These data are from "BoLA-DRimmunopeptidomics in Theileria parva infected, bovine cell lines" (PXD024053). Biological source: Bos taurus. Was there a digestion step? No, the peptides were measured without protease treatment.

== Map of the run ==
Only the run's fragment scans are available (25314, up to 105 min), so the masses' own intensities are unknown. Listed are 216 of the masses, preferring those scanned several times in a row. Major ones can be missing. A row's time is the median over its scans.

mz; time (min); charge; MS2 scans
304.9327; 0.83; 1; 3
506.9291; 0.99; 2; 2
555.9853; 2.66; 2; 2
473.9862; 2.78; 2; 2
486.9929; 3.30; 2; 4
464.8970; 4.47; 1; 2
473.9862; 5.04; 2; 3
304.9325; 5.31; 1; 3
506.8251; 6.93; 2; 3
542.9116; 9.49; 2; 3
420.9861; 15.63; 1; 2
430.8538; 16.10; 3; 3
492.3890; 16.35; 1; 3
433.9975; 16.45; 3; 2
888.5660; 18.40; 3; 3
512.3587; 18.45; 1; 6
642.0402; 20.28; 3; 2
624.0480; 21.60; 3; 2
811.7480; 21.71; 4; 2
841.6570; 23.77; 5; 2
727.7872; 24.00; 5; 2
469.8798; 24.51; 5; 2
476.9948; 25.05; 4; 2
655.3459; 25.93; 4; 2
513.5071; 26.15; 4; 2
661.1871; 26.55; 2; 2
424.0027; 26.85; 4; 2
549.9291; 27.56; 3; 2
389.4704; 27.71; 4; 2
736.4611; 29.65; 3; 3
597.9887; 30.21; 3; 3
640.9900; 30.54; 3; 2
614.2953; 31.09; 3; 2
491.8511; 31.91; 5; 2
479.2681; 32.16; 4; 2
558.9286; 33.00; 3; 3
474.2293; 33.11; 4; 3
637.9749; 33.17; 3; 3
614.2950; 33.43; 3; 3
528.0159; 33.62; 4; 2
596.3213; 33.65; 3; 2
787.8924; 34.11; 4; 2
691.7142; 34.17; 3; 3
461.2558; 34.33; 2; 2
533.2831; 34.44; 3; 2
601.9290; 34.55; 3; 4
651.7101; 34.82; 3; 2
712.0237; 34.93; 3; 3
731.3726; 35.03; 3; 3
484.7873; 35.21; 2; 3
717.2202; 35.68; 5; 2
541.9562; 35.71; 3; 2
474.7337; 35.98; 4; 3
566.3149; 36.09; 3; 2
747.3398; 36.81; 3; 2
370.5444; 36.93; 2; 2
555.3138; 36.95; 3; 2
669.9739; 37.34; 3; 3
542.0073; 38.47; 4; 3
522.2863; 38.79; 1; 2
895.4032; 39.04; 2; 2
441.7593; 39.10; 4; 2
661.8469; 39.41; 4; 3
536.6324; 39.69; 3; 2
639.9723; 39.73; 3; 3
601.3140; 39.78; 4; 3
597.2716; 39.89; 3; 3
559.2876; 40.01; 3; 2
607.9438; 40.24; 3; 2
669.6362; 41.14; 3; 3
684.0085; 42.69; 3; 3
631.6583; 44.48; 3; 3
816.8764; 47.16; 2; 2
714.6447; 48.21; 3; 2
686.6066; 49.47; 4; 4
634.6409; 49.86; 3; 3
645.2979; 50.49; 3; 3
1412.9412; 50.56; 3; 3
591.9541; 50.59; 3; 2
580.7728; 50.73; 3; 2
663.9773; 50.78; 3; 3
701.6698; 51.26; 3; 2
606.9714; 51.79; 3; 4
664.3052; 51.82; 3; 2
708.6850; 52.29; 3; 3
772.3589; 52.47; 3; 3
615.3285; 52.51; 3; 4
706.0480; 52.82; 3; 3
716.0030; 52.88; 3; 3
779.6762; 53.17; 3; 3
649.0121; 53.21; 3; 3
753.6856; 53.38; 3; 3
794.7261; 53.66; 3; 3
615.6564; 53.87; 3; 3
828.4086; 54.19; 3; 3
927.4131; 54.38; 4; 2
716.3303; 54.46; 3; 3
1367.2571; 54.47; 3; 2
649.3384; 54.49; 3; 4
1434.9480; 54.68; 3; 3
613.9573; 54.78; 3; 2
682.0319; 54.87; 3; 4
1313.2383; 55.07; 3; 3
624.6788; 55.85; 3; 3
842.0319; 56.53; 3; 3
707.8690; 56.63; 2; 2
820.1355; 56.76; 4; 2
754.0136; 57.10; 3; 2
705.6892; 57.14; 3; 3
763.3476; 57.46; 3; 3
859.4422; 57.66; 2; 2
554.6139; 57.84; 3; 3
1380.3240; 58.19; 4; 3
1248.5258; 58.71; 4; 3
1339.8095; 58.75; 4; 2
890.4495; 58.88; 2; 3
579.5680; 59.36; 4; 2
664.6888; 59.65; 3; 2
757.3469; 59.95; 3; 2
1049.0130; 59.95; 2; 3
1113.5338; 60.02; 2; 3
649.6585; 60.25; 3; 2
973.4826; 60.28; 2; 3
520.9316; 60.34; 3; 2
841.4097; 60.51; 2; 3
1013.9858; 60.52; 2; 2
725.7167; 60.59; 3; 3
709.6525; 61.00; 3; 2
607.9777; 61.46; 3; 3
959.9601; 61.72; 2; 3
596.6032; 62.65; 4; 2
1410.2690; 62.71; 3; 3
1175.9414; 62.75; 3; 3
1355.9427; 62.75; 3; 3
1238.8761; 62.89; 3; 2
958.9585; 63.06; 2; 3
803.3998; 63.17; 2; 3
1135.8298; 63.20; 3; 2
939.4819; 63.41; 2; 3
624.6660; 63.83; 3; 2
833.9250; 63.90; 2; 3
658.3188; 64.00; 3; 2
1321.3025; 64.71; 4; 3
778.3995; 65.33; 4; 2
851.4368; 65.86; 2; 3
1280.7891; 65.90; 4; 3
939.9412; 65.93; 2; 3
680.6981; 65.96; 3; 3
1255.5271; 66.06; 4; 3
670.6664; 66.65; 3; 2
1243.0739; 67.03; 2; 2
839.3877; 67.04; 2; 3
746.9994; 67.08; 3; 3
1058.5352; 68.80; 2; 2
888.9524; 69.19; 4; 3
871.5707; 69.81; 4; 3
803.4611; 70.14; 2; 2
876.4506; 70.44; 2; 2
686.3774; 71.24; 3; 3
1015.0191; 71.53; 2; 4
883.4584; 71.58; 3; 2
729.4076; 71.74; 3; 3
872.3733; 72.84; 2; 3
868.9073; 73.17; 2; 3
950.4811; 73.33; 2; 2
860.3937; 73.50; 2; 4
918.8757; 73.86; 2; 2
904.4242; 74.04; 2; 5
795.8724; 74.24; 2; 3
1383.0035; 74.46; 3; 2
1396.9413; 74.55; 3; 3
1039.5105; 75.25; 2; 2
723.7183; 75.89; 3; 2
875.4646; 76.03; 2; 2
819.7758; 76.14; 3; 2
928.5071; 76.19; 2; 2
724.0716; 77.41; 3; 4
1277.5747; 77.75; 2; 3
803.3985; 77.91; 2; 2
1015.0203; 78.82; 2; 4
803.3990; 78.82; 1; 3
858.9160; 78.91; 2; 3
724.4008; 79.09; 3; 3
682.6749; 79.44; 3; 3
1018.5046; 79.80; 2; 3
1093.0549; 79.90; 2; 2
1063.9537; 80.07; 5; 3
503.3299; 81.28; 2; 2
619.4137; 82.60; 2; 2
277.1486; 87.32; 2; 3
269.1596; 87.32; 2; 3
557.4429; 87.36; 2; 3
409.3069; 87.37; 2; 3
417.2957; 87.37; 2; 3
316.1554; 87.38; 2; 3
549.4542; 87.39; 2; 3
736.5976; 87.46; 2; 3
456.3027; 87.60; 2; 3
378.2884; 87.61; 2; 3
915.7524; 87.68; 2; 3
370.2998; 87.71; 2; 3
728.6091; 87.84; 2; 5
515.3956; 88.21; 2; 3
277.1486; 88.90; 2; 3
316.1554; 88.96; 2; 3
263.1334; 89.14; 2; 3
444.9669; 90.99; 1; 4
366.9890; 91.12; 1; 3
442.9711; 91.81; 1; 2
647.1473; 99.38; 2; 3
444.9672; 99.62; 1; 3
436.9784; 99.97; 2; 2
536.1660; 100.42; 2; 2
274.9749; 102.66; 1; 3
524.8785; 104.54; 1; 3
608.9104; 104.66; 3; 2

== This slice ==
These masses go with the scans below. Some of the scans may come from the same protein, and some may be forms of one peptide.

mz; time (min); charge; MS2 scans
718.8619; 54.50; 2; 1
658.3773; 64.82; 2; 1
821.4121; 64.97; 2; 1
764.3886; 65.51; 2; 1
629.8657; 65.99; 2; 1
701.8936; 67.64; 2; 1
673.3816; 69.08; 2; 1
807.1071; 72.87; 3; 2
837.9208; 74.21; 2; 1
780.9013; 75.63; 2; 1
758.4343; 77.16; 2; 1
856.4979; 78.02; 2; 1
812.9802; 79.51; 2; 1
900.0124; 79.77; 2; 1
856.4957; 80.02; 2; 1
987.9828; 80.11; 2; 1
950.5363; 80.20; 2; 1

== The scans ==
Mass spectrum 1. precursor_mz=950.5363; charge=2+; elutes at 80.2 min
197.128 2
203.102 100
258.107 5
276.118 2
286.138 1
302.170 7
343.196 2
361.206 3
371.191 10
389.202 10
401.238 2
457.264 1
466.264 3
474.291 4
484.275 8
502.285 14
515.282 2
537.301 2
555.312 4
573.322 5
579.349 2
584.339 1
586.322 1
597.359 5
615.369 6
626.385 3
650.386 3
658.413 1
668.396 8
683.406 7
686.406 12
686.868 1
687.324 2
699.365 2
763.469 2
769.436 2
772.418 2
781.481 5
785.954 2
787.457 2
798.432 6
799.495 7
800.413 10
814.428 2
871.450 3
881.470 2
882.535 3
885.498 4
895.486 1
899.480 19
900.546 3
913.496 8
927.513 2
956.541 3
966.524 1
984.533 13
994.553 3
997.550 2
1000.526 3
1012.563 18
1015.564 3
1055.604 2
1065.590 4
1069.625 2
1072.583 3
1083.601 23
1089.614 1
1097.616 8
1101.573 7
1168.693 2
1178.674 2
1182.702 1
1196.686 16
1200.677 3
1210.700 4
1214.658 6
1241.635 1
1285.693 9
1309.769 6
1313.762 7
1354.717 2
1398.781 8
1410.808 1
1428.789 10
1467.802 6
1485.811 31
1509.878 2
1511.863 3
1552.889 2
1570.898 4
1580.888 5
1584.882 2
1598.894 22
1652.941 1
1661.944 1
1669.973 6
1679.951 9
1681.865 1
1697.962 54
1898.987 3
Peak identities:
- y2, 203.102
- y3, 302.170
- y9, 885.498
- y10, 1000.526
- y11, 1101.573
- y12, 1214.658
- y13, 1285.693
- y14, 1398.781
- y15, 1511.863
- b3, 276.118
- b4, 389.202
- b5, 502.285
- b6, 615.369
- b7, 686.406
- b8, 799.495
- b10, 1015.564
- b11, 1072.583
- b12, 1200.677
- b13, 1313.762
- b14, 1428.789
- b15, 1485.811
- b16, 1598.894
- b17, 1697.962
- b3-H2O, 258.107
- b4-H2O, 371.191
- b5-H2O, 484.275
- b6-H2O, 597.359
- b7-H2O, 668.396
- b8-H2O, 781.481
- b10-H2O, 997.550
- b15-H2O, 1467.802
- b16-H2O, 1580.888
- b17-H2O, 1679.951
- a4, 361.206
- a5, 474.291
- a7, 658.413
- a16, 1570.898
- a17, 1669.973
- internal-VP, 197.128
- internal-LDG, 286.138
- internal-SSII, 401.238
Possible sequences:
#1 TSSIIIALTDGKLDGLVPS: very strong, 99%
Source protein: Anthrax toxin receptor (ANTXR2, A0AAA9RZM4)

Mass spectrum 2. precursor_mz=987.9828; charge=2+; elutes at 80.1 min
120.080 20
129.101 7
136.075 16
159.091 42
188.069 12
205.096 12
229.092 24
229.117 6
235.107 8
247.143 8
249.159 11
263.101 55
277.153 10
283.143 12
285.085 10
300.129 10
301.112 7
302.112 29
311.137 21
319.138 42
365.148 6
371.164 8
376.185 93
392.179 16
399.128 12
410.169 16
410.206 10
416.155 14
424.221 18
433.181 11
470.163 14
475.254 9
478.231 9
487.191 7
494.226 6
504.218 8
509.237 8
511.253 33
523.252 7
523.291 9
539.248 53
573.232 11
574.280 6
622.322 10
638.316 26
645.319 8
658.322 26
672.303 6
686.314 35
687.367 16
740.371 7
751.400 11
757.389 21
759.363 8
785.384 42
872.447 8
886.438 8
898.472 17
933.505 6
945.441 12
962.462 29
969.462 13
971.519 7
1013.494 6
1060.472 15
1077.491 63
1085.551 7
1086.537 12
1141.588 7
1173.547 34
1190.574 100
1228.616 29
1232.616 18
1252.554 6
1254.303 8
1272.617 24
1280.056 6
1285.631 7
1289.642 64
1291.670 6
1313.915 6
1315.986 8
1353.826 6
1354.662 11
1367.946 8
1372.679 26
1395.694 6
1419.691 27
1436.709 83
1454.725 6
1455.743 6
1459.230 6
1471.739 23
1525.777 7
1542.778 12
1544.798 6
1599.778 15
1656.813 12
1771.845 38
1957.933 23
Peak identities:
- y1, 205.096
- y2, 319.138
- y3, 433.181
- y4, 504.218
- y9, 962.462
- y10, 1077.491
- y11, 1190.574
- y12, 1289.642
- y12^2+, 645.319
- y13, 1436.709
- y14, 1599.778
- b2, 263.101
- b3, 376.185
- b4, 539.248
- b5, 686.314
- b6, 785.384
- b7, 898.472
- b8, 1013.494
- b9, 1141.588
- b10, 1228.616
- b11, 1285.631
- b12, 1372.679
- b13, 1471.739
- b14, 1542.778
- b15, 1656.813
- y2-NH3, 302.112
- y3-NH3, 416.155
- y4-NH3, 487.191
- y6-H2O, 672.303
- y9-NH3, 945.441
- y10-NH3, 1060.472
- y11-NH3, 1173.547
- y12-NH3, 1272.617
- y13-NH3, 1419.691
- b12-H2O, 1354.662
- b13-NH3, 1454.725
- a2, 235.107
- a4, 511.253
- a5, 658.322
- a6, 757.389
- internal-NN, 229.092
- internal-DL, 229.117
- internal-FV, 247.143
- internal-LY-CO, 249.159
- internal-LY, 277.153
- internal-YF-CO, 283.143
- internal-ANN, 300.129
- internal-YF, 311.137
- internal-DLY, 392.179
- internal-YFV, 410.206
- internal-LYF, 424.221
- internal-FVLD, 475.254
- internal-LYFV, 523.291
- immonium F, 120.080
- immonium Y, 136.075
- immonium W, 159.091
Possible sequences:
#1 FDLYFVLDKSGSVANNW: very strong, 99%
Source protein: Anthrax toxin receptor (ANTXR2, A0AAA9RZM4)

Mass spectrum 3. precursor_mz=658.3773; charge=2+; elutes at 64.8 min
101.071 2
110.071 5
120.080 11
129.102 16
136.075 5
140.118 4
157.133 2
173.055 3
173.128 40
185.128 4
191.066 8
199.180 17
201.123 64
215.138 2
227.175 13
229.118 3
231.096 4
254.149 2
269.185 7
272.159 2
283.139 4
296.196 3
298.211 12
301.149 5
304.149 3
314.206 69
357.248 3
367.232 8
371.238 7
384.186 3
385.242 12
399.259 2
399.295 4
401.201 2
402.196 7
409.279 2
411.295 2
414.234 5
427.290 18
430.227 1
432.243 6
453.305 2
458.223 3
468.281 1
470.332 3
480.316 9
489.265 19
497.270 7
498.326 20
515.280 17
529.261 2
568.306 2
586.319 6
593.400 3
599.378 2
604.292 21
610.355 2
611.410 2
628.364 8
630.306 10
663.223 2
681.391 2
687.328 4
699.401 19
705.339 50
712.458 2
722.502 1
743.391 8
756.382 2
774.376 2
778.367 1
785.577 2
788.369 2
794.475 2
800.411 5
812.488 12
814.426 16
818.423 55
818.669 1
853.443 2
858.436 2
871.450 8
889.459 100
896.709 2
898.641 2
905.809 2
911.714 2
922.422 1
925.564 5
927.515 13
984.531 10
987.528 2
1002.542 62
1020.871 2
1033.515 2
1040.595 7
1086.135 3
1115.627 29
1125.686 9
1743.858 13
Peak identities:
- y2, 191.066
- y3, 304.149
- y4, 432.243
- y5, 489.265
- y6, 604.292
- y7, 705.339
- y8, 818.423
- y9, 889.459
- y10, 1002.542
- y11, 1115.627
- b2, 201.123
- b3, 314.206
- b4, 427.290
- b5, 498.326
- b6, 611.410
- b7, 712.458
- b11, 1125.686
- y2-H2O, 173.055
- y4-H2O, 414.234
- y7-H2O, 687.328
- y8-H2O, 800.411
- y8-NH3^2+, 401.201
- y9-H2O, 871.450
- y10-H2O, 984.531
- b3-H2O, 296.196
- b4-H2O, 409.279
- b5-H2O, 480.316
- b6-H2O, 593.400
- a2, 173.128
- a4, 399.295
- a5, 470.332
- internal-IA-CO, 157.133
- internal-IA, 185.128
- internal-II-CO, 199.180
- internal-LT, 215.138
- internal-II, 227.175
- internal-LD, 229.118
- internal-IIA, 298.211
- internal-DGK, 301.149
- internal-IALT, 399.259
- internal-TDGK, 402.196
- internal-IIIA, 411.295
Possible sequences:
#1 SIIIALTDGKLDG: very strong, 99%
Source protein: Anthrax toxin receptor (ANTXR2, A0AAA9RZM4)

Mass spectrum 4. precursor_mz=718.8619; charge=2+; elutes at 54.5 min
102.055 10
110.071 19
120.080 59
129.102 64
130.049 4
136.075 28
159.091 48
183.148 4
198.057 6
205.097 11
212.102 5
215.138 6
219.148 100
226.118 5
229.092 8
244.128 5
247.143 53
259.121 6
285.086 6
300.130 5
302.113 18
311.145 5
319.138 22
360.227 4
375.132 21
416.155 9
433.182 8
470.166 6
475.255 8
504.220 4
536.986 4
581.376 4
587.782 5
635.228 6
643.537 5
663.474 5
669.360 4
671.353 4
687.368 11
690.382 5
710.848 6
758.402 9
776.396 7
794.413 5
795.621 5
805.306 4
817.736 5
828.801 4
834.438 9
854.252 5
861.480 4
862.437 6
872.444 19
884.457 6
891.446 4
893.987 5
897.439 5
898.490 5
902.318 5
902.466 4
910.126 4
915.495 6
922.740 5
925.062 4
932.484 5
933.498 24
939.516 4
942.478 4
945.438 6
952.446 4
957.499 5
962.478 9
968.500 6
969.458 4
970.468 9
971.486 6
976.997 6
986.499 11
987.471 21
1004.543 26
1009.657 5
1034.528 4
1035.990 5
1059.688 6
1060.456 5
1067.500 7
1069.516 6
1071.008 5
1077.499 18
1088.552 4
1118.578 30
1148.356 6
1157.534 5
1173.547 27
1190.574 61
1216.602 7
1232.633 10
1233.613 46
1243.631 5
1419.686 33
Compared with scan 2, the neutral mass is about 538.24 Da lighter. Recurring here: that scan's y1, y2, y3, y4, y9, y10 and y11. Moved by the same mass: scan 2's b6 to 247.143 (b2 here), b7 to 360.227 (b3 here), b8 to 475.255 (b4 here), b10 to 690.382 (b6 here), b12 to 834.438 (b8 here).
Peak identities:
- y1, 205.097
- y2, 319.138
- y3, 433.182
- y4, 504.220
- y9, 962.478
- y10, 1077.499
- y11, 1190.574
- b2, 247.143
- b3, 360.227
- b4, 475.255
- b6, 690.382
- b8, 834.438
- b9, 933.498
- b10, 1004.543
- b11, 1118.578
- b12, 1232.633
- y2-NH3, 302.113
- y3-NH3, 416.155
- y9-NH3, 945.438
- y10-NH3, 1060.456
- y11-NH3, 1173.547
- b9-H2O, 915.495
- a2, 219.148
- internal-NN, 229.092
- internal-DK, 244.128
- internal-ANN, 300.130
- immonium F, 120.080
- immonium W, 159.091
Possible sequences:
#1 FVLDKSGSVANNW: very strong, 99%
Source protein: Anthrax toxin receptor (ANTXR2, A0AAA9RZM4)

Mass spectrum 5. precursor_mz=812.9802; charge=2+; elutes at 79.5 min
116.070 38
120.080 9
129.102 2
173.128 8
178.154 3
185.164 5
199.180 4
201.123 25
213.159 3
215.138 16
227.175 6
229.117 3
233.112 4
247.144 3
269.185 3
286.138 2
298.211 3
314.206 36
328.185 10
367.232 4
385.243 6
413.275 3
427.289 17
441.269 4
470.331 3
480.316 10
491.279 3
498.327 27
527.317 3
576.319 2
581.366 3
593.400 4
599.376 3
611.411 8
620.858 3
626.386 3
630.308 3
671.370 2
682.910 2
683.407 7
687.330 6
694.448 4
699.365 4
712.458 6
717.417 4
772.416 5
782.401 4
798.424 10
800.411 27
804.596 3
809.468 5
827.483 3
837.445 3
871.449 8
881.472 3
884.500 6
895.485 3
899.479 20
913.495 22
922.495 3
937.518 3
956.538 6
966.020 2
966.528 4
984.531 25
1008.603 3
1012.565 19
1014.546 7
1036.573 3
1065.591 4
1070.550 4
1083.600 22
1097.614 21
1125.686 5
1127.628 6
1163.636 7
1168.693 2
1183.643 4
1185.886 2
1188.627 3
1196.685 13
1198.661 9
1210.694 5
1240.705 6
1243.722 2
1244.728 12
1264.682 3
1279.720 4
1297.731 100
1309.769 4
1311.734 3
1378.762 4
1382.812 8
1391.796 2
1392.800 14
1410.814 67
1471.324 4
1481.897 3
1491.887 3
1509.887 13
Relative to scan 3, the neutral mass is about 309.21 Da heavier. Recurring here: scan 3's b2, b3, b4, b5, b6, b7 and b11. Shifted by that mass: scan 3's y6 to 913.495 (y9 here), y7 to 1014.546 (y10 here), y8 to 1127.628 (y11 here), y9 to 1198.661 (y12 here).
Peak identities:
- y1, 116.070
- y2, 215.138
- y4, 385.243
- y9, 913.495
- y10, 1014.546
- y11, 1127.628
- y12, 1198.661
- b2, 201.123
- b3, 314.206
- b4, 427.289
- b5, 498.327
- b6, 611.411
- b7, 712.458
- b8, 827.483
- b9, 884.500
- b11, 1125.686
- b12, 1240.705
- b12^2+, 620.858
- b13, 1297.731
- b14, 1410.814
- b15, 1509.887
- y4-H2O, 367.232
- y9-H2O, 895.485
- b5-H2O, 480.316
- b6-H2O, 593.400
- b7-H2O, 694.448
- b8-H2O, 809.468
- b13-H2O, 1279.720
- b14-H2O, 1392.800
- a2, 173.128
- a5, 470.331
- a14, 1382.812
- a15, 1481.897
- internal-II-CO, 199.180
- internal-II, 227.175
- internal-LD, 229.117
- internal-LDG, 286.138
- internal-IIA, 298.211
Possible sequences:
#1 SIIIALTDGKLDGLVP: very strong, 99%
Source protein: Anthrax toxin receptor (ANTXR2, A0AAA9RZM4)
Probably co-isolated: IVDILYVKDLAFVD, charge 2, m/z 811.96; its peaks: b2 213.159, y2 233.112, b3 328.185, b4 441.269, b6 717.417, b11 1243.722

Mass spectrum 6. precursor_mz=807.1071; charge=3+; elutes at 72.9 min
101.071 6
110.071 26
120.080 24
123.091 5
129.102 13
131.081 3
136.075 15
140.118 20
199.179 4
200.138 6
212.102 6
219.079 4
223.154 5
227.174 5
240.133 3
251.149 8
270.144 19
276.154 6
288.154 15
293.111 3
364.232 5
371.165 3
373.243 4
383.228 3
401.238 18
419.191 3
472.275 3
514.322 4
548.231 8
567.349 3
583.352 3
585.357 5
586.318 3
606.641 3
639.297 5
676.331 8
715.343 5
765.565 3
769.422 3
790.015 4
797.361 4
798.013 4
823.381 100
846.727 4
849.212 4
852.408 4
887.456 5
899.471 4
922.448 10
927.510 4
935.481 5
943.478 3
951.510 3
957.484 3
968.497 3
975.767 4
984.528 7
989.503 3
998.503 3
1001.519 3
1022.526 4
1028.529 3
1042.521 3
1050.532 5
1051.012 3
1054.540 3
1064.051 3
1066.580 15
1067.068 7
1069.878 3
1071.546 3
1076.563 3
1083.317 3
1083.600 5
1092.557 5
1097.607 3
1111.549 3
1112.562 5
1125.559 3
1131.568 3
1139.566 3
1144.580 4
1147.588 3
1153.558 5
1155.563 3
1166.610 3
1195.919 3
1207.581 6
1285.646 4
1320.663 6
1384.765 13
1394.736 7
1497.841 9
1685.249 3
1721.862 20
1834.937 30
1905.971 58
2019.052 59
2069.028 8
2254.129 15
Peak identities:
- y2, 276.154
- y5, 639.297
- y7, 823.381
- y8, 922.448
- y10, 1092.557
- y11, 1207.581
- y12, 1320.663
- y16, 1721.862
- y17, 1834.937
- y18, 1905.971
- y19, 2019.052
- y20^2+, 1066.580
- b3, 288.154
- b4, 401.238
- b5, 514.322
- b6, 585.357
- b14, 1384.765
- b15, 1497.841
- y19-NH3^2+, 1001.519
- b3-H2O, 270.144
- b4-H2O, 383.228
- b6-H2O, 567.349
- b21-NH3^2+, 1064.051
- a4, 373.243
- internal-II-CO, 199.179
- internal-II, 227.174
- internal-PSYA, 419.191
- internal-PSYAE, 548.231
- internal-PSYAEK, 676.331
- immonium Y, 136.075
Possible sequences:
#1 SSIIIALTDGKLDGLVPSYAEKE: very strong, 99%
Source protein: Anthrax toxin receptor (ANTXR2, A0AAA9RZM4)

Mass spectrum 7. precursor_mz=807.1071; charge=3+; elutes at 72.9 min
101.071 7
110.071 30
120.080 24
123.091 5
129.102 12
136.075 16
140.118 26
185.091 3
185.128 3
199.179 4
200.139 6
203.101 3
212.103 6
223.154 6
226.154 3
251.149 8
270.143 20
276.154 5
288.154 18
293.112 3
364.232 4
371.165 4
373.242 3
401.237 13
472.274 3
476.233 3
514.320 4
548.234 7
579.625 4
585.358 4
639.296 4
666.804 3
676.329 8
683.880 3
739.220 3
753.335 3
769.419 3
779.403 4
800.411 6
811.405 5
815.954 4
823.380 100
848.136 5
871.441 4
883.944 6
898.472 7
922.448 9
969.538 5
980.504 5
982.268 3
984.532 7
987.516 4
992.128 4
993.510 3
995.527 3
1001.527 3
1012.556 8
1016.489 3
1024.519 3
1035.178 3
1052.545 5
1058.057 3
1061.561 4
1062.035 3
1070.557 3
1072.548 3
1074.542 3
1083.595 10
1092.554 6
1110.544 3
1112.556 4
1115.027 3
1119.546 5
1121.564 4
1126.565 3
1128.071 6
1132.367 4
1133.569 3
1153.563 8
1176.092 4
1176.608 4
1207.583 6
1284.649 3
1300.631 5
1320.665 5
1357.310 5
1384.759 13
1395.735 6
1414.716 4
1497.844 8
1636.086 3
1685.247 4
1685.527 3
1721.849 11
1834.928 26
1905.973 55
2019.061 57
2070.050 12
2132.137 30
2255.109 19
Same precursor as scan 6 and at about the same time. The peaks in common include scan 6's y8, y10, y11, y12, y16, y17, y18 and y19.
Peak identities:
- y2, 276.154
- y3^2+, 203.101
- y4, 476.233
- y5, 639.296
- y7, 823.380
- y8, 922.448
- y10, 1092.554
- y11, 1207.583
- y12, 1320.665
- y16, 1721.849
- y17, 1834.928
- y18, 1905.973
- y19, 2019.061
- y20, 2132.137
- b3, 288.154
- b4, 401.237
- b5, 514.320
- b6, 585.358
- b14, 1384.759
- b15, 1497.844
- y10-H2O, 1074.542
- y19-NH3^2+, 1001.527
- y20-NH3^2+, 1058.057
- b3-H2O, 270.143
- b14-H2O^2+, 683.880
- a4, 373.242
- internal-PS, 185.091
- internal-IA, 185.128
- internal-PSYAE, 548.234
- internal-PSYAEK, 676.329
- immonium Y, 136.075
Possible sequences:
#1 SSIIIALTDGKLDGLVPSYAEKE: very strong, 99%
Source protein: Anthrax toxin receptor (ANTXR2, A0AAA9RZM4)

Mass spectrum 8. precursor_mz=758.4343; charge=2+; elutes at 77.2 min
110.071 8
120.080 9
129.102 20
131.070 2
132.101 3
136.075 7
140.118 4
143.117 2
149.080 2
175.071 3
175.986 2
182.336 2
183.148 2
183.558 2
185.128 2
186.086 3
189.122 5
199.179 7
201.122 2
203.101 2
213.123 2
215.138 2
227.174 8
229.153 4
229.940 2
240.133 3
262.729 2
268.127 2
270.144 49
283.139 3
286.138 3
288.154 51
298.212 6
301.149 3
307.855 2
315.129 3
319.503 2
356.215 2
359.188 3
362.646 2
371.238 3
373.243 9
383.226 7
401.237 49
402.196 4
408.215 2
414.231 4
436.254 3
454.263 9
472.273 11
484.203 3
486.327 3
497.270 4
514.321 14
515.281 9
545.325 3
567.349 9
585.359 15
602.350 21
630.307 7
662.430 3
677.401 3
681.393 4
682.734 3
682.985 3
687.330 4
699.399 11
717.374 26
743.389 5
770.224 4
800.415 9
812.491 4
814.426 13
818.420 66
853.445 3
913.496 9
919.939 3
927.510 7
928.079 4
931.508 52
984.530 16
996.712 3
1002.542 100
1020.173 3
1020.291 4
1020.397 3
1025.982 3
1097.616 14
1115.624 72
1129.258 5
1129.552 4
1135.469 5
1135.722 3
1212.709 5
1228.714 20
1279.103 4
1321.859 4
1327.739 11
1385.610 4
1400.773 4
Relative to scan 6, this peptide measures about 903.45 Da lighter. Recurring here: that scan's b3, b4, b5 and b6. Moved by the same mass: that scan's y16 to 818.420 (y8 here), y17 to 931.508 (y9 here), y18 to 1002.542 (y10 here), y19 to 1115.624 (y11 here).
Peak identities:
- y1, 132.101
- y2, 189.122
- y5, 545.325
- y6, 602.350
- y7, 717.374
- y7^2+, 359.188
- y8, 818.420
- y9, 931.508
- y10, 1002.542
- y11, 1115.624
- y12, 1228.714
- b2, 175.071
- b3, 288.154
- b4, 401.237
- b5, 514.321
- b6, 585.359
- b12, 1212.709
- b13, 1327.739
- y3-H2O, 286.138
- y8-H2O, 800.415
- y9-H2O, 913.496
- y10-H2O, 984.530
- y11-H2O, 1097.616
- b3-H2O, 270.144
- b4-H2O, 383.226
- b6-H2O, 567.349
- a4, 373.243
- a5, 486.327
- internal-IA, 185.128
- internal-II-CO, 199.179
- internal-SI, 201.122
- internal-LT, 215.138
- internal-II, 227.174
- internal-IIA, 298.212
- internal-DGK, 301.149
- internal-TDGK, 402.196
- internal-DGKL, 414.231
Possible sequences:
#1 SSIIIALTDGKLDGL: very strong, 99%
Source protein: Anthrax toxin receptor (ANTXR2, A0AAA9RZM4)

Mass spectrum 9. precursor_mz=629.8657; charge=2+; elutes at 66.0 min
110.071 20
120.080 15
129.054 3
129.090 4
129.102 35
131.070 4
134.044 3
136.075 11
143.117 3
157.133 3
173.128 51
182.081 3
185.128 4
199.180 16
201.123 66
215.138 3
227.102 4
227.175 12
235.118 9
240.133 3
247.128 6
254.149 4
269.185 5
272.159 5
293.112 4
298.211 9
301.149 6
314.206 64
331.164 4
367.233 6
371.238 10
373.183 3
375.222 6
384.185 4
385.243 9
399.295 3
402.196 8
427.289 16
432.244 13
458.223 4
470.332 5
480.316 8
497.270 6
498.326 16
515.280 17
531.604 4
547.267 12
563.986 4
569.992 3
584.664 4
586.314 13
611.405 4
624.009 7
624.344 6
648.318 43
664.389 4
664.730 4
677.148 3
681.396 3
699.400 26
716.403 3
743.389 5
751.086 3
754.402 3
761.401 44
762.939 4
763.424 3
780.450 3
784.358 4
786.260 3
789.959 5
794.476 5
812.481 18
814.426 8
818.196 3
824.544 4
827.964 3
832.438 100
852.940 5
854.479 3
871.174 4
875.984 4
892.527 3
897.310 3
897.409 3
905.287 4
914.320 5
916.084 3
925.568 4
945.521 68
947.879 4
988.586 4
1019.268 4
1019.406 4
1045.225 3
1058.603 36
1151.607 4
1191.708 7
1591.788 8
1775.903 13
Relative to scan 3, the neutral mass is about 57.02 Da lighter. Shared peaks include scan 3's b2, b3, b4, b5 and b6. Moved by the same mass: that scan's y2 to 134.044 (y1 here), y3 to 247.128 (y2 here), y4 to 375.222 (y3 here), y5 to 432.244 (y4 here), y6 to 547.267 (y5 here).
Peak identities:
- y1, 134.044
- y2, 247.128
- y3, 375.222
- y4, 432.244
- y5, 547.267
- y6, 648.318
- y7, 761.401
- y8, 832.438
- y9, 945.521
- y10, 1058.603
- b2, 201.123
- b3, 314.206
- b4, 427.289
- b5, 498.326
- b6, 611.405
- y7-H2O, 743.389
- y8-H2O, 814.426
- b5-H2O, 480.316
- a2, 173.128
- a4, 399.295
- a5, 470.332
- internal-IA-CO, 157.133
- internal-IA, 185.128
- internal-II-CO, 199.180
- internal-LT, 215.138
- internal-II, 227.175
- internal-IIA, 298.211
- internal-DGK, 301.149
- internal-TDGK, 402.196
Possible sequences:
#1 SIIIALTDGKLD: very strong, 99%
Source protein: Anthrax toxin receptor (ANTXR2, A0AAA9RZM4)

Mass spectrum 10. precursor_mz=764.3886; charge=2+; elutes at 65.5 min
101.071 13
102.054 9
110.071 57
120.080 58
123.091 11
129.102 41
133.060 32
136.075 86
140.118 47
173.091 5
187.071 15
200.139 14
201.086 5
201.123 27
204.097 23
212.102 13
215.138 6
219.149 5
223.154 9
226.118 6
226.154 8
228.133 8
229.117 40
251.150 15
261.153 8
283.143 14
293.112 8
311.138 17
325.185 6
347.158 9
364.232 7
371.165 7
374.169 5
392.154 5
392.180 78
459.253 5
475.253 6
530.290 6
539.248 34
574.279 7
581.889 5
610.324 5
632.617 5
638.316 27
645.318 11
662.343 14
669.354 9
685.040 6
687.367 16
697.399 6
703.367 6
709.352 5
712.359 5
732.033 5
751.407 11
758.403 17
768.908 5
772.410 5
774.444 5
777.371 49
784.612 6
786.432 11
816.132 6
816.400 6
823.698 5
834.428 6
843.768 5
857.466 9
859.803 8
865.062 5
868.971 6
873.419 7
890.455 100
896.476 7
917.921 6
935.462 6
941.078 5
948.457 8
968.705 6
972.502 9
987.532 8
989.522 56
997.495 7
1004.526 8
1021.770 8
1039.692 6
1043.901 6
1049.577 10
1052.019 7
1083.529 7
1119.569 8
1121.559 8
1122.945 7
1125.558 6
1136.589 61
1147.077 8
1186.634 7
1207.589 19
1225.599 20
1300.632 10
Peak identities:
- y1, 133.060
- y2, 204.097
- y7, 662.343
- y8, 777.371
- y9, 890.455
- y10, 989.522
- y11, 1136.589
- b2, 229.117
- b3, 392.180
- b4, 539.248
- b5, 638.316
- b6, 751.407
- b11, 1225.599
- y2-NH3, 187.071
- y7-NH3, 645.318
- y10-NH3, 972.502
- y11-NH3, 1119.569
- b3-H2O, 374.169
- b11-H2O, 1207.589
- a2, 201.123
- a5, 610.324
- internal-YF-CO, 283.143
- internal-YF, 311.138
- internal-FVLD, 475.253
- immonium F, 120.080
- immonium Y, 136.075
Possible sequences:
#1 DLYFVLDKSGSVAN: very strong, 99%
Source protein: Anthrax toxin receptor (ANTXR2, A0AAA9RZM4)

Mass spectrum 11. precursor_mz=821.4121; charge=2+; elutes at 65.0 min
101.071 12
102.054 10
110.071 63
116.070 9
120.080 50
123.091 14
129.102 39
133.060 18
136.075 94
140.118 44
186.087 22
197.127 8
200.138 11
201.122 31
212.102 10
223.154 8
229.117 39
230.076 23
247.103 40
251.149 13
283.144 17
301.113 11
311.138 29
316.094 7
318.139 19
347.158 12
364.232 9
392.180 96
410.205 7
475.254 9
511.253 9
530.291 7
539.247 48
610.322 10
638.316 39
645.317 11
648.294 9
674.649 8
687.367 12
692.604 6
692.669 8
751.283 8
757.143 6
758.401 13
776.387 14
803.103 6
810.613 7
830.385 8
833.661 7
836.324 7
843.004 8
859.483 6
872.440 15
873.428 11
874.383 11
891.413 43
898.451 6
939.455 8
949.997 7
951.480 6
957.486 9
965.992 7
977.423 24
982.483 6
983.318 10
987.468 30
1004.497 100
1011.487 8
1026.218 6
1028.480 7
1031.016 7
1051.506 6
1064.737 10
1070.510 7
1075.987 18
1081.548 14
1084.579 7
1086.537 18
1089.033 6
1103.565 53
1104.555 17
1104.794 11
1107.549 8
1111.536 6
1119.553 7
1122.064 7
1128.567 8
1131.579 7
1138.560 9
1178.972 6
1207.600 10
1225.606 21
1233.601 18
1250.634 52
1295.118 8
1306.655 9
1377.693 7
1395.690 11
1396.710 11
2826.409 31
Relative to scan 10, the neutral mass is about 114.05 Da heavier. Recurring here: scan 10's b2, b3, b4, b5, b11 and y1. Shifted by that mass: scan 10's y2 to 318.139 (y3 here), y7 to 776.387 (y8 here), y8 to 891.413 (y9 here), y9 to 1004.497 (y10 here), y10 to 1103.565 (y11 here).
Peak identities:
- y1, 133.060
- y2, 247.103
- y3, 318.139
- y7, 648.294
- y8, 776.387
- y9, 891.413
- y10, 1004.497
- y11, 1103.565
- y12, 1250.634
- b2, 229.117
- b3, 392.180
- b4, 539.247
- b5, 638.316
- b9, 1081.548
- b11, 1225.606
- y2-NH3, 230.076
- y3-NH3, 301.113
- y9-NH3, 874.383
- y10-NH3, 987.468
- y11-NH3, 1086.537
- y12-NH3, 1233.601
- b11-H2O, 1207.600
- b12-H2O, 1306.655
- b13-H2O, 1377.693
- a2, 201.122
- a4, 511.253
- a5, 610.322
- internal-AN, 186.087
- internal-YF-CO, 283.144
- internal-YF, 311.138
- internal-YFV, 410.205
- internal-FVLD, 475.254
- immonium F, 120.080
- immonium Y, 136.075
Possible sequences:
#1 DLYFVLDKSGSVANN: very strong, 99%
Source protein: Anthrax toxin receptor (ANTXR2, A0AAA9RZM4)

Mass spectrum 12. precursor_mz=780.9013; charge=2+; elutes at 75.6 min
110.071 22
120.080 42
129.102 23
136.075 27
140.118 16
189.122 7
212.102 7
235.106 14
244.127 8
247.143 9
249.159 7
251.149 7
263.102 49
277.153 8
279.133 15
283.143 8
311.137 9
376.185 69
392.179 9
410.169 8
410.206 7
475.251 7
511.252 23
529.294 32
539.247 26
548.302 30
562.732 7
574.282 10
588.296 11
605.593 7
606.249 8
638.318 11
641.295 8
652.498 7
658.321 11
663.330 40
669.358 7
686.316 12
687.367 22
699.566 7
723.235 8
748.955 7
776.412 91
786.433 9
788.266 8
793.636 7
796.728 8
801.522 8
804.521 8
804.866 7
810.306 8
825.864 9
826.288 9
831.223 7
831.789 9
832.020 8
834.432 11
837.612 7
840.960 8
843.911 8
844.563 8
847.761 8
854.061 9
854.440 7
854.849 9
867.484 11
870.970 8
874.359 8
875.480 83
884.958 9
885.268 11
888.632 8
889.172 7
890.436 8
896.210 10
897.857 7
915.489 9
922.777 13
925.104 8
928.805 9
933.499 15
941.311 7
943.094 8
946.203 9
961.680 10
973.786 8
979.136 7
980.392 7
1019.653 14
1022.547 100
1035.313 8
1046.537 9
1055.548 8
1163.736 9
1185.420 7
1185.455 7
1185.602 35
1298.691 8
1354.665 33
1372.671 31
Against scan 2, the neutral mass is about 414.16 Da lighter. Recurring here: that scan's b2, b3, b4, b5 and b12. Shifted by that mass: that scan's y9 to 548.302 (y6 here), y10 to 663.330 (y7 here), y11 to 776.412 (y8 here), y12 to 875.480 (y9 here), y13 to 1022.547 (y10 here).
Peak identities:
- y2, 189.122
- y6, 548.302
- y7, 663.330
- y8, 776.412
- y9, 875.480
- y10, 1022.547
- y11, 1185.602
- y12, 1298.691
- b2, 263.102
- b3, 376.185
- b4, 539.247
- b5, 686.316
- b12, 1372.671
- b12-H2O, 1354.665
- a2, 235.106
- a4, 511.252
- a5, 658.321
- internal-DK, 244.127
- internal-FV, 247.143
- internal-LY-CO, 249.159
- internal-LY, 277.153
- internal-YF-CO, 283.143
- internal-YF, 311.137
- internal-DLY, 392.179
- internal-YFV, 410.206
- internal-FVLD, 475.251
- immonium F, 120.080
- immonium Y, 136.075
Possible sequences:
#1 FDLYFVLDKSGSVA: very strong, 99%
Source protein: Anthrax toxin receptor (ANTXR2, A0AAA9RZM4)

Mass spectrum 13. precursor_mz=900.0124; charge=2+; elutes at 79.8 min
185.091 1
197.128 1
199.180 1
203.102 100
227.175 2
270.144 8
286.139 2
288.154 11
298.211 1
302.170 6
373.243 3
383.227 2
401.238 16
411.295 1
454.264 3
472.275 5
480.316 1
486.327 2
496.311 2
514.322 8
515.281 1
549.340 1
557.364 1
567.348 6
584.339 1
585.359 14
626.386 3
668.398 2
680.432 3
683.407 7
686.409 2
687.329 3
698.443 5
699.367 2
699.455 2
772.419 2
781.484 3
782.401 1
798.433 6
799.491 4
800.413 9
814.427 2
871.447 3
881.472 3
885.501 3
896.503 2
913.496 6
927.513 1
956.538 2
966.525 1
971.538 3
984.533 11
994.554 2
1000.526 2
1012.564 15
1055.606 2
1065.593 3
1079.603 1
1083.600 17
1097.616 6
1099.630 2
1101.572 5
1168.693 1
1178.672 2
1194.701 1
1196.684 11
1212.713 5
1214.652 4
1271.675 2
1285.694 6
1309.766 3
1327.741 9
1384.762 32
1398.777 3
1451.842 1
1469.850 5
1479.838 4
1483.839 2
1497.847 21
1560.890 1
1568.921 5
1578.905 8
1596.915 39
Relative to scan 1, the neutral mass is about 101.05 Da lighter. The peaks in common include that scan's y2, y3, y9, y10, y11, y12, y13 and y14. Moved by the same mass: that scan's b4 to 288.154 (b3 here), b5 to 401.238 (b4 here), b6 to 514.322 (b5 here), b7 to 585.359 (b6 here), b8 to 698.443 (b7 here).
Peak identities:
- y2, 203.102
- y3, 302.170
- y5, 472.275
- y9, 885.501
- y10, 1000.526
- y11, 1101.572
- y12, 1214.652
- y13, 1285.694
- y14, 1398.777
- b3, 288.154
- b4, 401.238
- b5, 514.322
- b6, 585.359
- b7, 698.443
- b8, 799.491
- b10, 971.538
- b11, 1099.630
- b12, 1212.713
- b13, 1327.741
- b14, 1384.762
- b15, 1497.847
- b16, 1596.915
- y2-H2O, 185.091
- y5-H2O, 454.264
- b3-H2O, 270.144
- b4-H2O, 383.227
- b5-H2O, 496.311
- b6-H2O, 567.348
- b7-H2O, 680.432
- b8-H2O, 781.484
- b9-H2O, 896.503
- b12-H2O, 1194.701
- b15-H2O, 1479.838
- b16-H2O, 1578.905
- a4, 373.243
- a5, 486.327
- a6, 557.364
- a15, 1469.850
- a16, 1568.921
- internal-VP, 197.128
- internal-II-CO, 199.180
- internal-II, 227.175
- internal-LDG, 286.139
- internal-IIA, 298.211
- internal-IIIA, 411.295
Possible sequences:
#1 SSIIIALTDGKLDGLVPS: very strong, 99%
Source protein: Anthrax toxin receptor (ANTXR2, A0AAA9RZM4)

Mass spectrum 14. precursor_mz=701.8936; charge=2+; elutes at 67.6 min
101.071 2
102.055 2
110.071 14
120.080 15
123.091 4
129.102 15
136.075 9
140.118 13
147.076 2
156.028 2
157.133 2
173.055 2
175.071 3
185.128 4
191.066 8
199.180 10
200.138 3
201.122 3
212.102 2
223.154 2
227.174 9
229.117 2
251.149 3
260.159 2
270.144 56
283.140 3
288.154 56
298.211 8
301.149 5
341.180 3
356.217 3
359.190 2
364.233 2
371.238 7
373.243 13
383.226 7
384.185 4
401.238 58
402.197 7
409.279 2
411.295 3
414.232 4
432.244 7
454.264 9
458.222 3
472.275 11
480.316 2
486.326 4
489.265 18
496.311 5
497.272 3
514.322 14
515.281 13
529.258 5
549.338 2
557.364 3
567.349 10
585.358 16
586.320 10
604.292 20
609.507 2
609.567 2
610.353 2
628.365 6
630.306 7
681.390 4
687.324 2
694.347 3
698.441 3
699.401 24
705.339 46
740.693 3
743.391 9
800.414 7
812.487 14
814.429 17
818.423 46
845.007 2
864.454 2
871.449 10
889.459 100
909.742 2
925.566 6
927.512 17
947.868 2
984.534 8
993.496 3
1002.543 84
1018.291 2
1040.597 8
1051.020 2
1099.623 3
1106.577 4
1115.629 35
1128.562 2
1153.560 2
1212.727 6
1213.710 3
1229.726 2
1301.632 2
Against scan 3, this peptide measures about 87.03 Da heavier. Shared peaks include scan 3's y4, y5, y6, y7, y8, y9, y10 and y11. Moved by the same mass: scan 3's b2 to 288.154 (b3 here), b3 to 401.238 (b4 here), b4 to 514.322 (b5 here), b5 to 585.358 (b6 here), b6 to 698.441 (b7 here).
Peak identities:
- y2, 191.066
- y4, 432.244
- y5, 489.265
- y6, 604.292
- y7, 705.339
- y8, 818.423
- y9, 889.459
- y10, 1002.543
- y11, 1115.629
- b2, 175.071
- b3, 288.154
- b4, 401.238
- b5, 514.322
- b6, 585.358
- b7, 698.441
- b11, 1099.623
- y2-H2O, 173.055
- y4-H2O, 414.232
- y7-H2O, 687.324
- y8-H2O, 800.414
- y9-H2O, 871.449
- y10-H2O, 984.534
- b3-H2O, 270.144
- b4-H2O, 383.226
- b5-H2O, 496.311
- b6-H2O, 567.349
- a2, 147.076
- a3, 260.159
- a4, 373.243
- a5, 486.326
- a6, 557.364
- internal-II-CO, 199.180
- internal-SI, 201.122
- internal-II, 227.174
- internal-LD, 229.117
- internal-DGK, 301.149
- internal-TDGK, 402.197
Possible sequences:
#1 SSIIIALTDGKLDG: very strong, 99%
Source protein: Anthrax toxin receptor (ANTXR2, A0AAA9RZM4)
Probably co-isolated: AIILEAVNLPVHD, charge 2, m/z 702.40; its peaks: b2 185.128, b3 298.211, b4 411.295, y6 694.347, y8 864.454, y9 993.496, y10 1106.577

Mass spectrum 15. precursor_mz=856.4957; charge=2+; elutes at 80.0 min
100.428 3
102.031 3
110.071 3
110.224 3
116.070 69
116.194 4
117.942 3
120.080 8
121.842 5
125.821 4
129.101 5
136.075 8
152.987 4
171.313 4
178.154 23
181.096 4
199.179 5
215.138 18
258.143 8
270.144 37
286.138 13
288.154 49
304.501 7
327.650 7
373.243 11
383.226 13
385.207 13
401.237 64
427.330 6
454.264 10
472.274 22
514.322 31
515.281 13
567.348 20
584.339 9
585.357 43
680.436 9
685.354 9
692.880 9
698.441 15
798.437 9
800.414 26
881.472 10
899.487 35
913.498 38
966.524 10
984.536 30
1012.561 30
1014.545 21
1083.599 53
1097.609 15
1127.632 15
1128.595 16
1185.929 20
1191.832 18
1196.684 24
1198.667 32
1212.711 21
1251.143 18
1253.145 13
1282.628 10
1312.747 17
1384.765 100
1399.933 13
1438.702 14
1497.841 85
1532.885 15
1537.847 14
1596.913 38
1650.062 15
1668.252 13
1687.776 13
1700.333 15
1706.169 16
Compared with scan 5, the neutral mass is about 87.03 Da heavier. The peaks in common include scan 5's y1, y2, y9, y10, y11 and y12. Moved by the same mass: scan 5's b2 to 288.154 (b3 here), b3 to 401.237 (b4 here), b4 to 514.322 (b5 here), b5 to 585.357 (b6 here), b6 to 698.441 (b7 here).
Peak identities:
- y1, 116.070
- y2, 215.138
- y9, 913.498
- y10, 1014.545
- y11, 1127.632
- y12, 1198.667
- b3, 288.154
- b4, 401.237
- b5, 514.322
- b6, 585.357
- b7, 698.441
- b12, 1212.711
- b14, 1384.765
- b14^2+, 692.880
- b15, 1497.841
- b16, 1596.913
- b3-H2O, 270.144
- b4-H2O, 383.226
- b6-H2O, 567.348
- b7-H2O, 680.436
- a4, 373.243
- internal-LDG, 286.138
- internal-DGLV, 385.207
Possible sequences:
#1 SSIIIALTDGKLDGLVP: very strong, 99%
Source protein: Anthrax toxin receptor (ANTXR2, A0AAA9RZM4)

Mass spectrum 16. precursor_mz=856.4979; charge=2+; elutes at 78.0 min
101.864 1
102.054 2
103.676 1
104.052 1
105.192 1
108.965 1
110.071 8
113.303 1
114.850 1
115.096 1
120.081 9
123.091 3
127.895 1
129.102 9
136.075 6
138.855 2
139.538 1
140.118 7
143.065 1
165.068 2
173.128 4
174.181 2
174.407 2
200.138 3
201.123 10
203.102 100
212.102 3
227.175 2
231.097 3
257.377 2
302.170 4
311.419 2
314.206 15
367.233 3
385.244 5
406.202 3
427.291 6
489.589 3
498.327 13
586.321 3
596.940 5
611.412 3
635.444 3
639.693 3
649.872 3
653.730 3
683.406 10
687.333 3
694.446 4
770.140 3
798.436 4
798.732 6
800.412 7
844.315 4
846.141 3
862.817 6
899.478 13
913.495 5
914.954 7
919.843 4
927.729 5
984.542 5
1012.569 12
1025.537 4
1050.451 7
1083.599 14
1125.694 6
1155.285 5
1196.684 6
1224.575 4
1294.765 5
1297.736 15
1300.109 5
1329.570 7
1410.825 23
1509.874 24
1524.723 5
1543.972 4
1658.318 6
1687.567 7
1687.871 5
Against scan 13, the neutral mass is about 87.03 Da lighter. Recurring here: scan 13's y2 and y3. Shifted by that mass: that scan's b3 to 201.123 (b2 here), b4 to 314.206 (b3 here), b5 to 427.291 (b4 here), b6 to 498.327 (b5 here), b7 to 611.412 (b6 here).
Peak identities:
- y2, 203.102
- y3, 302.170
- b2, 201.123
- b3, 314.206
- b4, 427.291
- b5, 498.327
- b6, 611.412
- b11, 1125.694
- b13, 1297.736
- b14, 1410.825
- b15, 1509.874
- b7-H2O, 694.446
- a2, 173.128
- internal-II, 227.175
- internal-GLVP, 367.233
Possible sequences:
#1 SIIIALTDGKLDGLVPS: very strong, 98%
Source protein: Anthrax toxin receptor (ANTXR2, A0AAA9RZM4)

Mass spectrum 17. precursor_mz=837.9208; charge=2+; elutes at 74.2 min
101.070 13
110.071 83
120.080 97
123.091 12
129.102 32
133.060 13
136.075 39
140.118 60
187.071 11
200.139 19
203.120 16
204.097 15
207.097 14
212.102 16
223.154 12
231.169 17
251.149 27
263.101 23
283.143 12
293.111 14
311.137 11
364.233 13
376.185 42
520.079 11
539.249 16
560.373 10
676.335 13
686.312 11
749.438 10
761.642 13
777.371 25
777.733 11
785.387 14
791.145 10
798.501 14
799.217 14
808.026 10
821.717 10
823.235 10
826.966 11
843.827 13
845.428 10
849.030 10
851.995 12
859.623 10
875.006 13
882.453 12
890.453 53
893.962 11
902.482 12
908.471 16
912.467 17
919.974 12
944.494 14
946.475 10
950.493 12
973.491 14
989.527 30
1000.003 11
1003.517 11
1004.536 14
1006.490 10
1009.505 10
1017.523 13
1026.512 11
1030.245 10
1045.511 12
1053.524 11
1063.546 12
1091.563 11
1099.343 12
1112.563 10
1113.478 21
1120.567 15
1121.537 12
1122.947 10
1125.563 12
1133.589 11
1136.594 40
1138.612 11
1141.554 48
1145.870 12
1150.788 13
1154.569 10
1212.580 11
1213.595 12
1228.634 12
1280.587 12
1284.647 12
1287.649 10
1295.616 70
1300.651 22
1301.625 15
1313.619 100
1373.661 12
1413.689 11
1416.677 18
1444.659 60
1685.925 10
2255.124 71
Compared with scan 12, this peptide measures about 114.04 Da heavier. Shared peaks include that scan's b2, b3, b4 and b5. Shifted by that mass: that scan's y7 to 777.371 (y8 here), y8 to 890.453 (y9 here), y9 to 989.527 (y10 here), y10 to 1136.594 (y11 here).
Peak identities:
- y1, 133.060
- y2, 204.097
- y8, 777.371
- y9, 890.453
- y10, 989.527
- y11, 1136.594
- b2, 263.101
- b3, 376.185
- b4, 539.249
- b5, 686.312
- b6, 785.387
- b10, 1228.634
- y2-NH3, 187.071
- immonium F, 120.080
- immonium Y, 136.075
Possible sequences:
#1 FDLYFVLDKSGSVAN: very strong, 99%
Source protein: Anthrax toxin receptor (ANTXR2, A0AAA9RZM4)

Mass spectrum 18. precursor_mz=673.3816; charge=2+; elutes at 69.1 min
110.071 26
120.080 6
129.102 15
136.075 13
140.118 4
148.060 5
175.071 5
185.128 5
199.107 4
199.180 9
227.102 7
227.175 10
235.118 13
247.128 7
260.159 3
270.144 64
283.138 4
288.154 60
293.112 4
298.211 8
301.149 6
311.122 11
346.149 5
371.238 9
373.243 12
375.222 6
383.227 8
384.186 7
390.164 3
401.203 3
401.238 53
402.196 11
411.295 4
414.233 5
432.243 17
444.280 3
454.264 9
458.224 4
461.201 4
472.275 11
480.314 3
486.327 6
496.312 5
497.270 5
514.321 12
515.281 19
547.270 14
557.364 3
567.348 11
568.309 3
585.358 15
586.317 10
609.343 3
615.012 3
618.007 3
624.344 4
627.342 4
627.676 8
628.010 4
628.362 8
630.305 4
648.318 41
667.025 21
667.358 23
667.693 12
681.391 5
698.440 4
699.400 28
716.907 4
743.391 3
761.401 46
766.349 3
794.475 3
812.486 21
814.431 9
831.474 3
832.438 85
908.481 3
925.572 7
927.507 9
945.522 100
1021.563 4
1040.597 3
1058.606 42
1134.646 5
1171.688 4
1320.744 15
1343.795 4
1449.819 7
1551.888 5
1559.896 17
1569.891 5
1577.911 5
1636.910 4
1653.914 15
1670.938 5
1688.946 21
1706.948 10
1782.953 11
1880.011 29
Relative to scan 14, the neutral mass is about 57.02 Da lighter. Shared peaks include scan 14's b2, b3, b4, b5, b6 and b7. Moved by the same mass: that scan's y4 to 375.222 (y3 here), y5 to 432.243 (y4 here), y6 to 547.270 (y5 here), y7 to 648.318 (y6 here), y8 to 761.401 (y7 here).
Peak identities:
- y2, 247.128
- y3, 375.222
- y4, 432.243
- y5, 547.270
- y6, 648.318
- y7, 761.401
- y8, 832.438
- y9, 945.522
- y10, 1058.606
- y11, 1171.688
- b2, 175.071
- b3, 288.154
- b4, 401.238
- b5, 514.321
- b6, 585.358
- b7, 698.440
- y4-H2O, 414.233
- y6-H2O, 630.305
- y7-H2O, 743.391
- y8-H2O, 814.431
- y9-H2O, 927.507
- y10-H2O, 1040.597
- b3-H2O, 270.144
- b4-H2O, 383.227
- b5-H2O, 496.312
- b6-H2O, 567.348
- a3, 260.159
- a4, 373.243
- a5, 486.327
- a6, 557.364
- internal-IA, 185.128
- internal-II-CO, 199.180
- internal-II, 227.175
- internal-IIA, 298.211
- internal-DGK, 301.149
- internal-ALTD, 401.203
- internal-TDGK, 402.196
- internal-IIIA, 411.295
Possible sequences:
#1 SSIIIALTDGKLD: very strong, 99%
Source protein: Anthrax toxin receptor (ANTXR2, A0AAA9RZM4)
Probably co-isolated: HPEYAVSVLLRLAKEYE, charge 3, m/z 673.03; its peaks: y1 148.060, b2 235.118, y2 311.122, y7 908.481, y8 1021.563, y9 1134.646, y11 1320.744, b13 1449.819, b14 1577.911, y14 1653.914, b15 1706.948, y15 1782.953, y16 1880.011

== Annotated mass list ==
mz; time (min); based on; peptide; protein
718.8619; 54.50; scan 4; FVLDKSGSVANNW; ANTXR2
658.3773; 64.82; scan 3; SIIIALTDGKLDG; ANTXR2
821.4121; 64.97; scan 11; DLYFVLDKSGSVANN; ANTXR2
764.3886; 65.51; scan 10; DLYFVLDKSGSVAN; ANTXR2
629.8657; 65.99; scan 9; SIIIALTDGKLD; ANTXR2
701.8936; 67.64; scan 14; SSIIIALTDGKLDG; ANTXR2
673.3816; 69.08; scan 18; SSIIIALTDGKLD; ANTXR2
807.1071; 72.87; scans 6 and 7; SSIIIALTDGKLDGLVPSYAEKE; ANTXR2
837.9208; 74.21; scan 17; FDLYFVLDKSGSVAN; ANTXR2
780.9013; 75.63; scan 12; FDLYFVLDKSGSVA; ANTXR2
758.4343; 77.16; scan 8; SSIIIALTDGKLDGL; ANTXR2
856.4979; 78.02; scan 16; SIIIALTDGKLDGLVPS; ANTXR2
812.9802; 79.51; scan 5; SIIIALTDGKLDGLVP; ANTXR2
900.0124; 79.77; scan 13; SSIIIALTDGKLDGLVPS; ANTXR2
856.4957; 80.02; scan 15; SSIIIALTDGKLDGLVP; ANTXR2
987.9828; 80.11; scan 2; FDLYFVLDKSGSVANNW; ANTXR2
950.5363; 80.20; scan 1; TSSIIIALTDGKLDGLVPS; ANTXR2

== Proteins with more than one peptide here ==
- Scans 1, 2, 3, 4, 5, 6, 7, 8, 9, 10, 11, 12, 13, 14, 15, 16, 17 and 18: 17 peptides of Anthrax toxin receptor (ANTXR2, A0AAA9RZM4). These scans cover residues 43-59 and 139-162 of its 516 residues.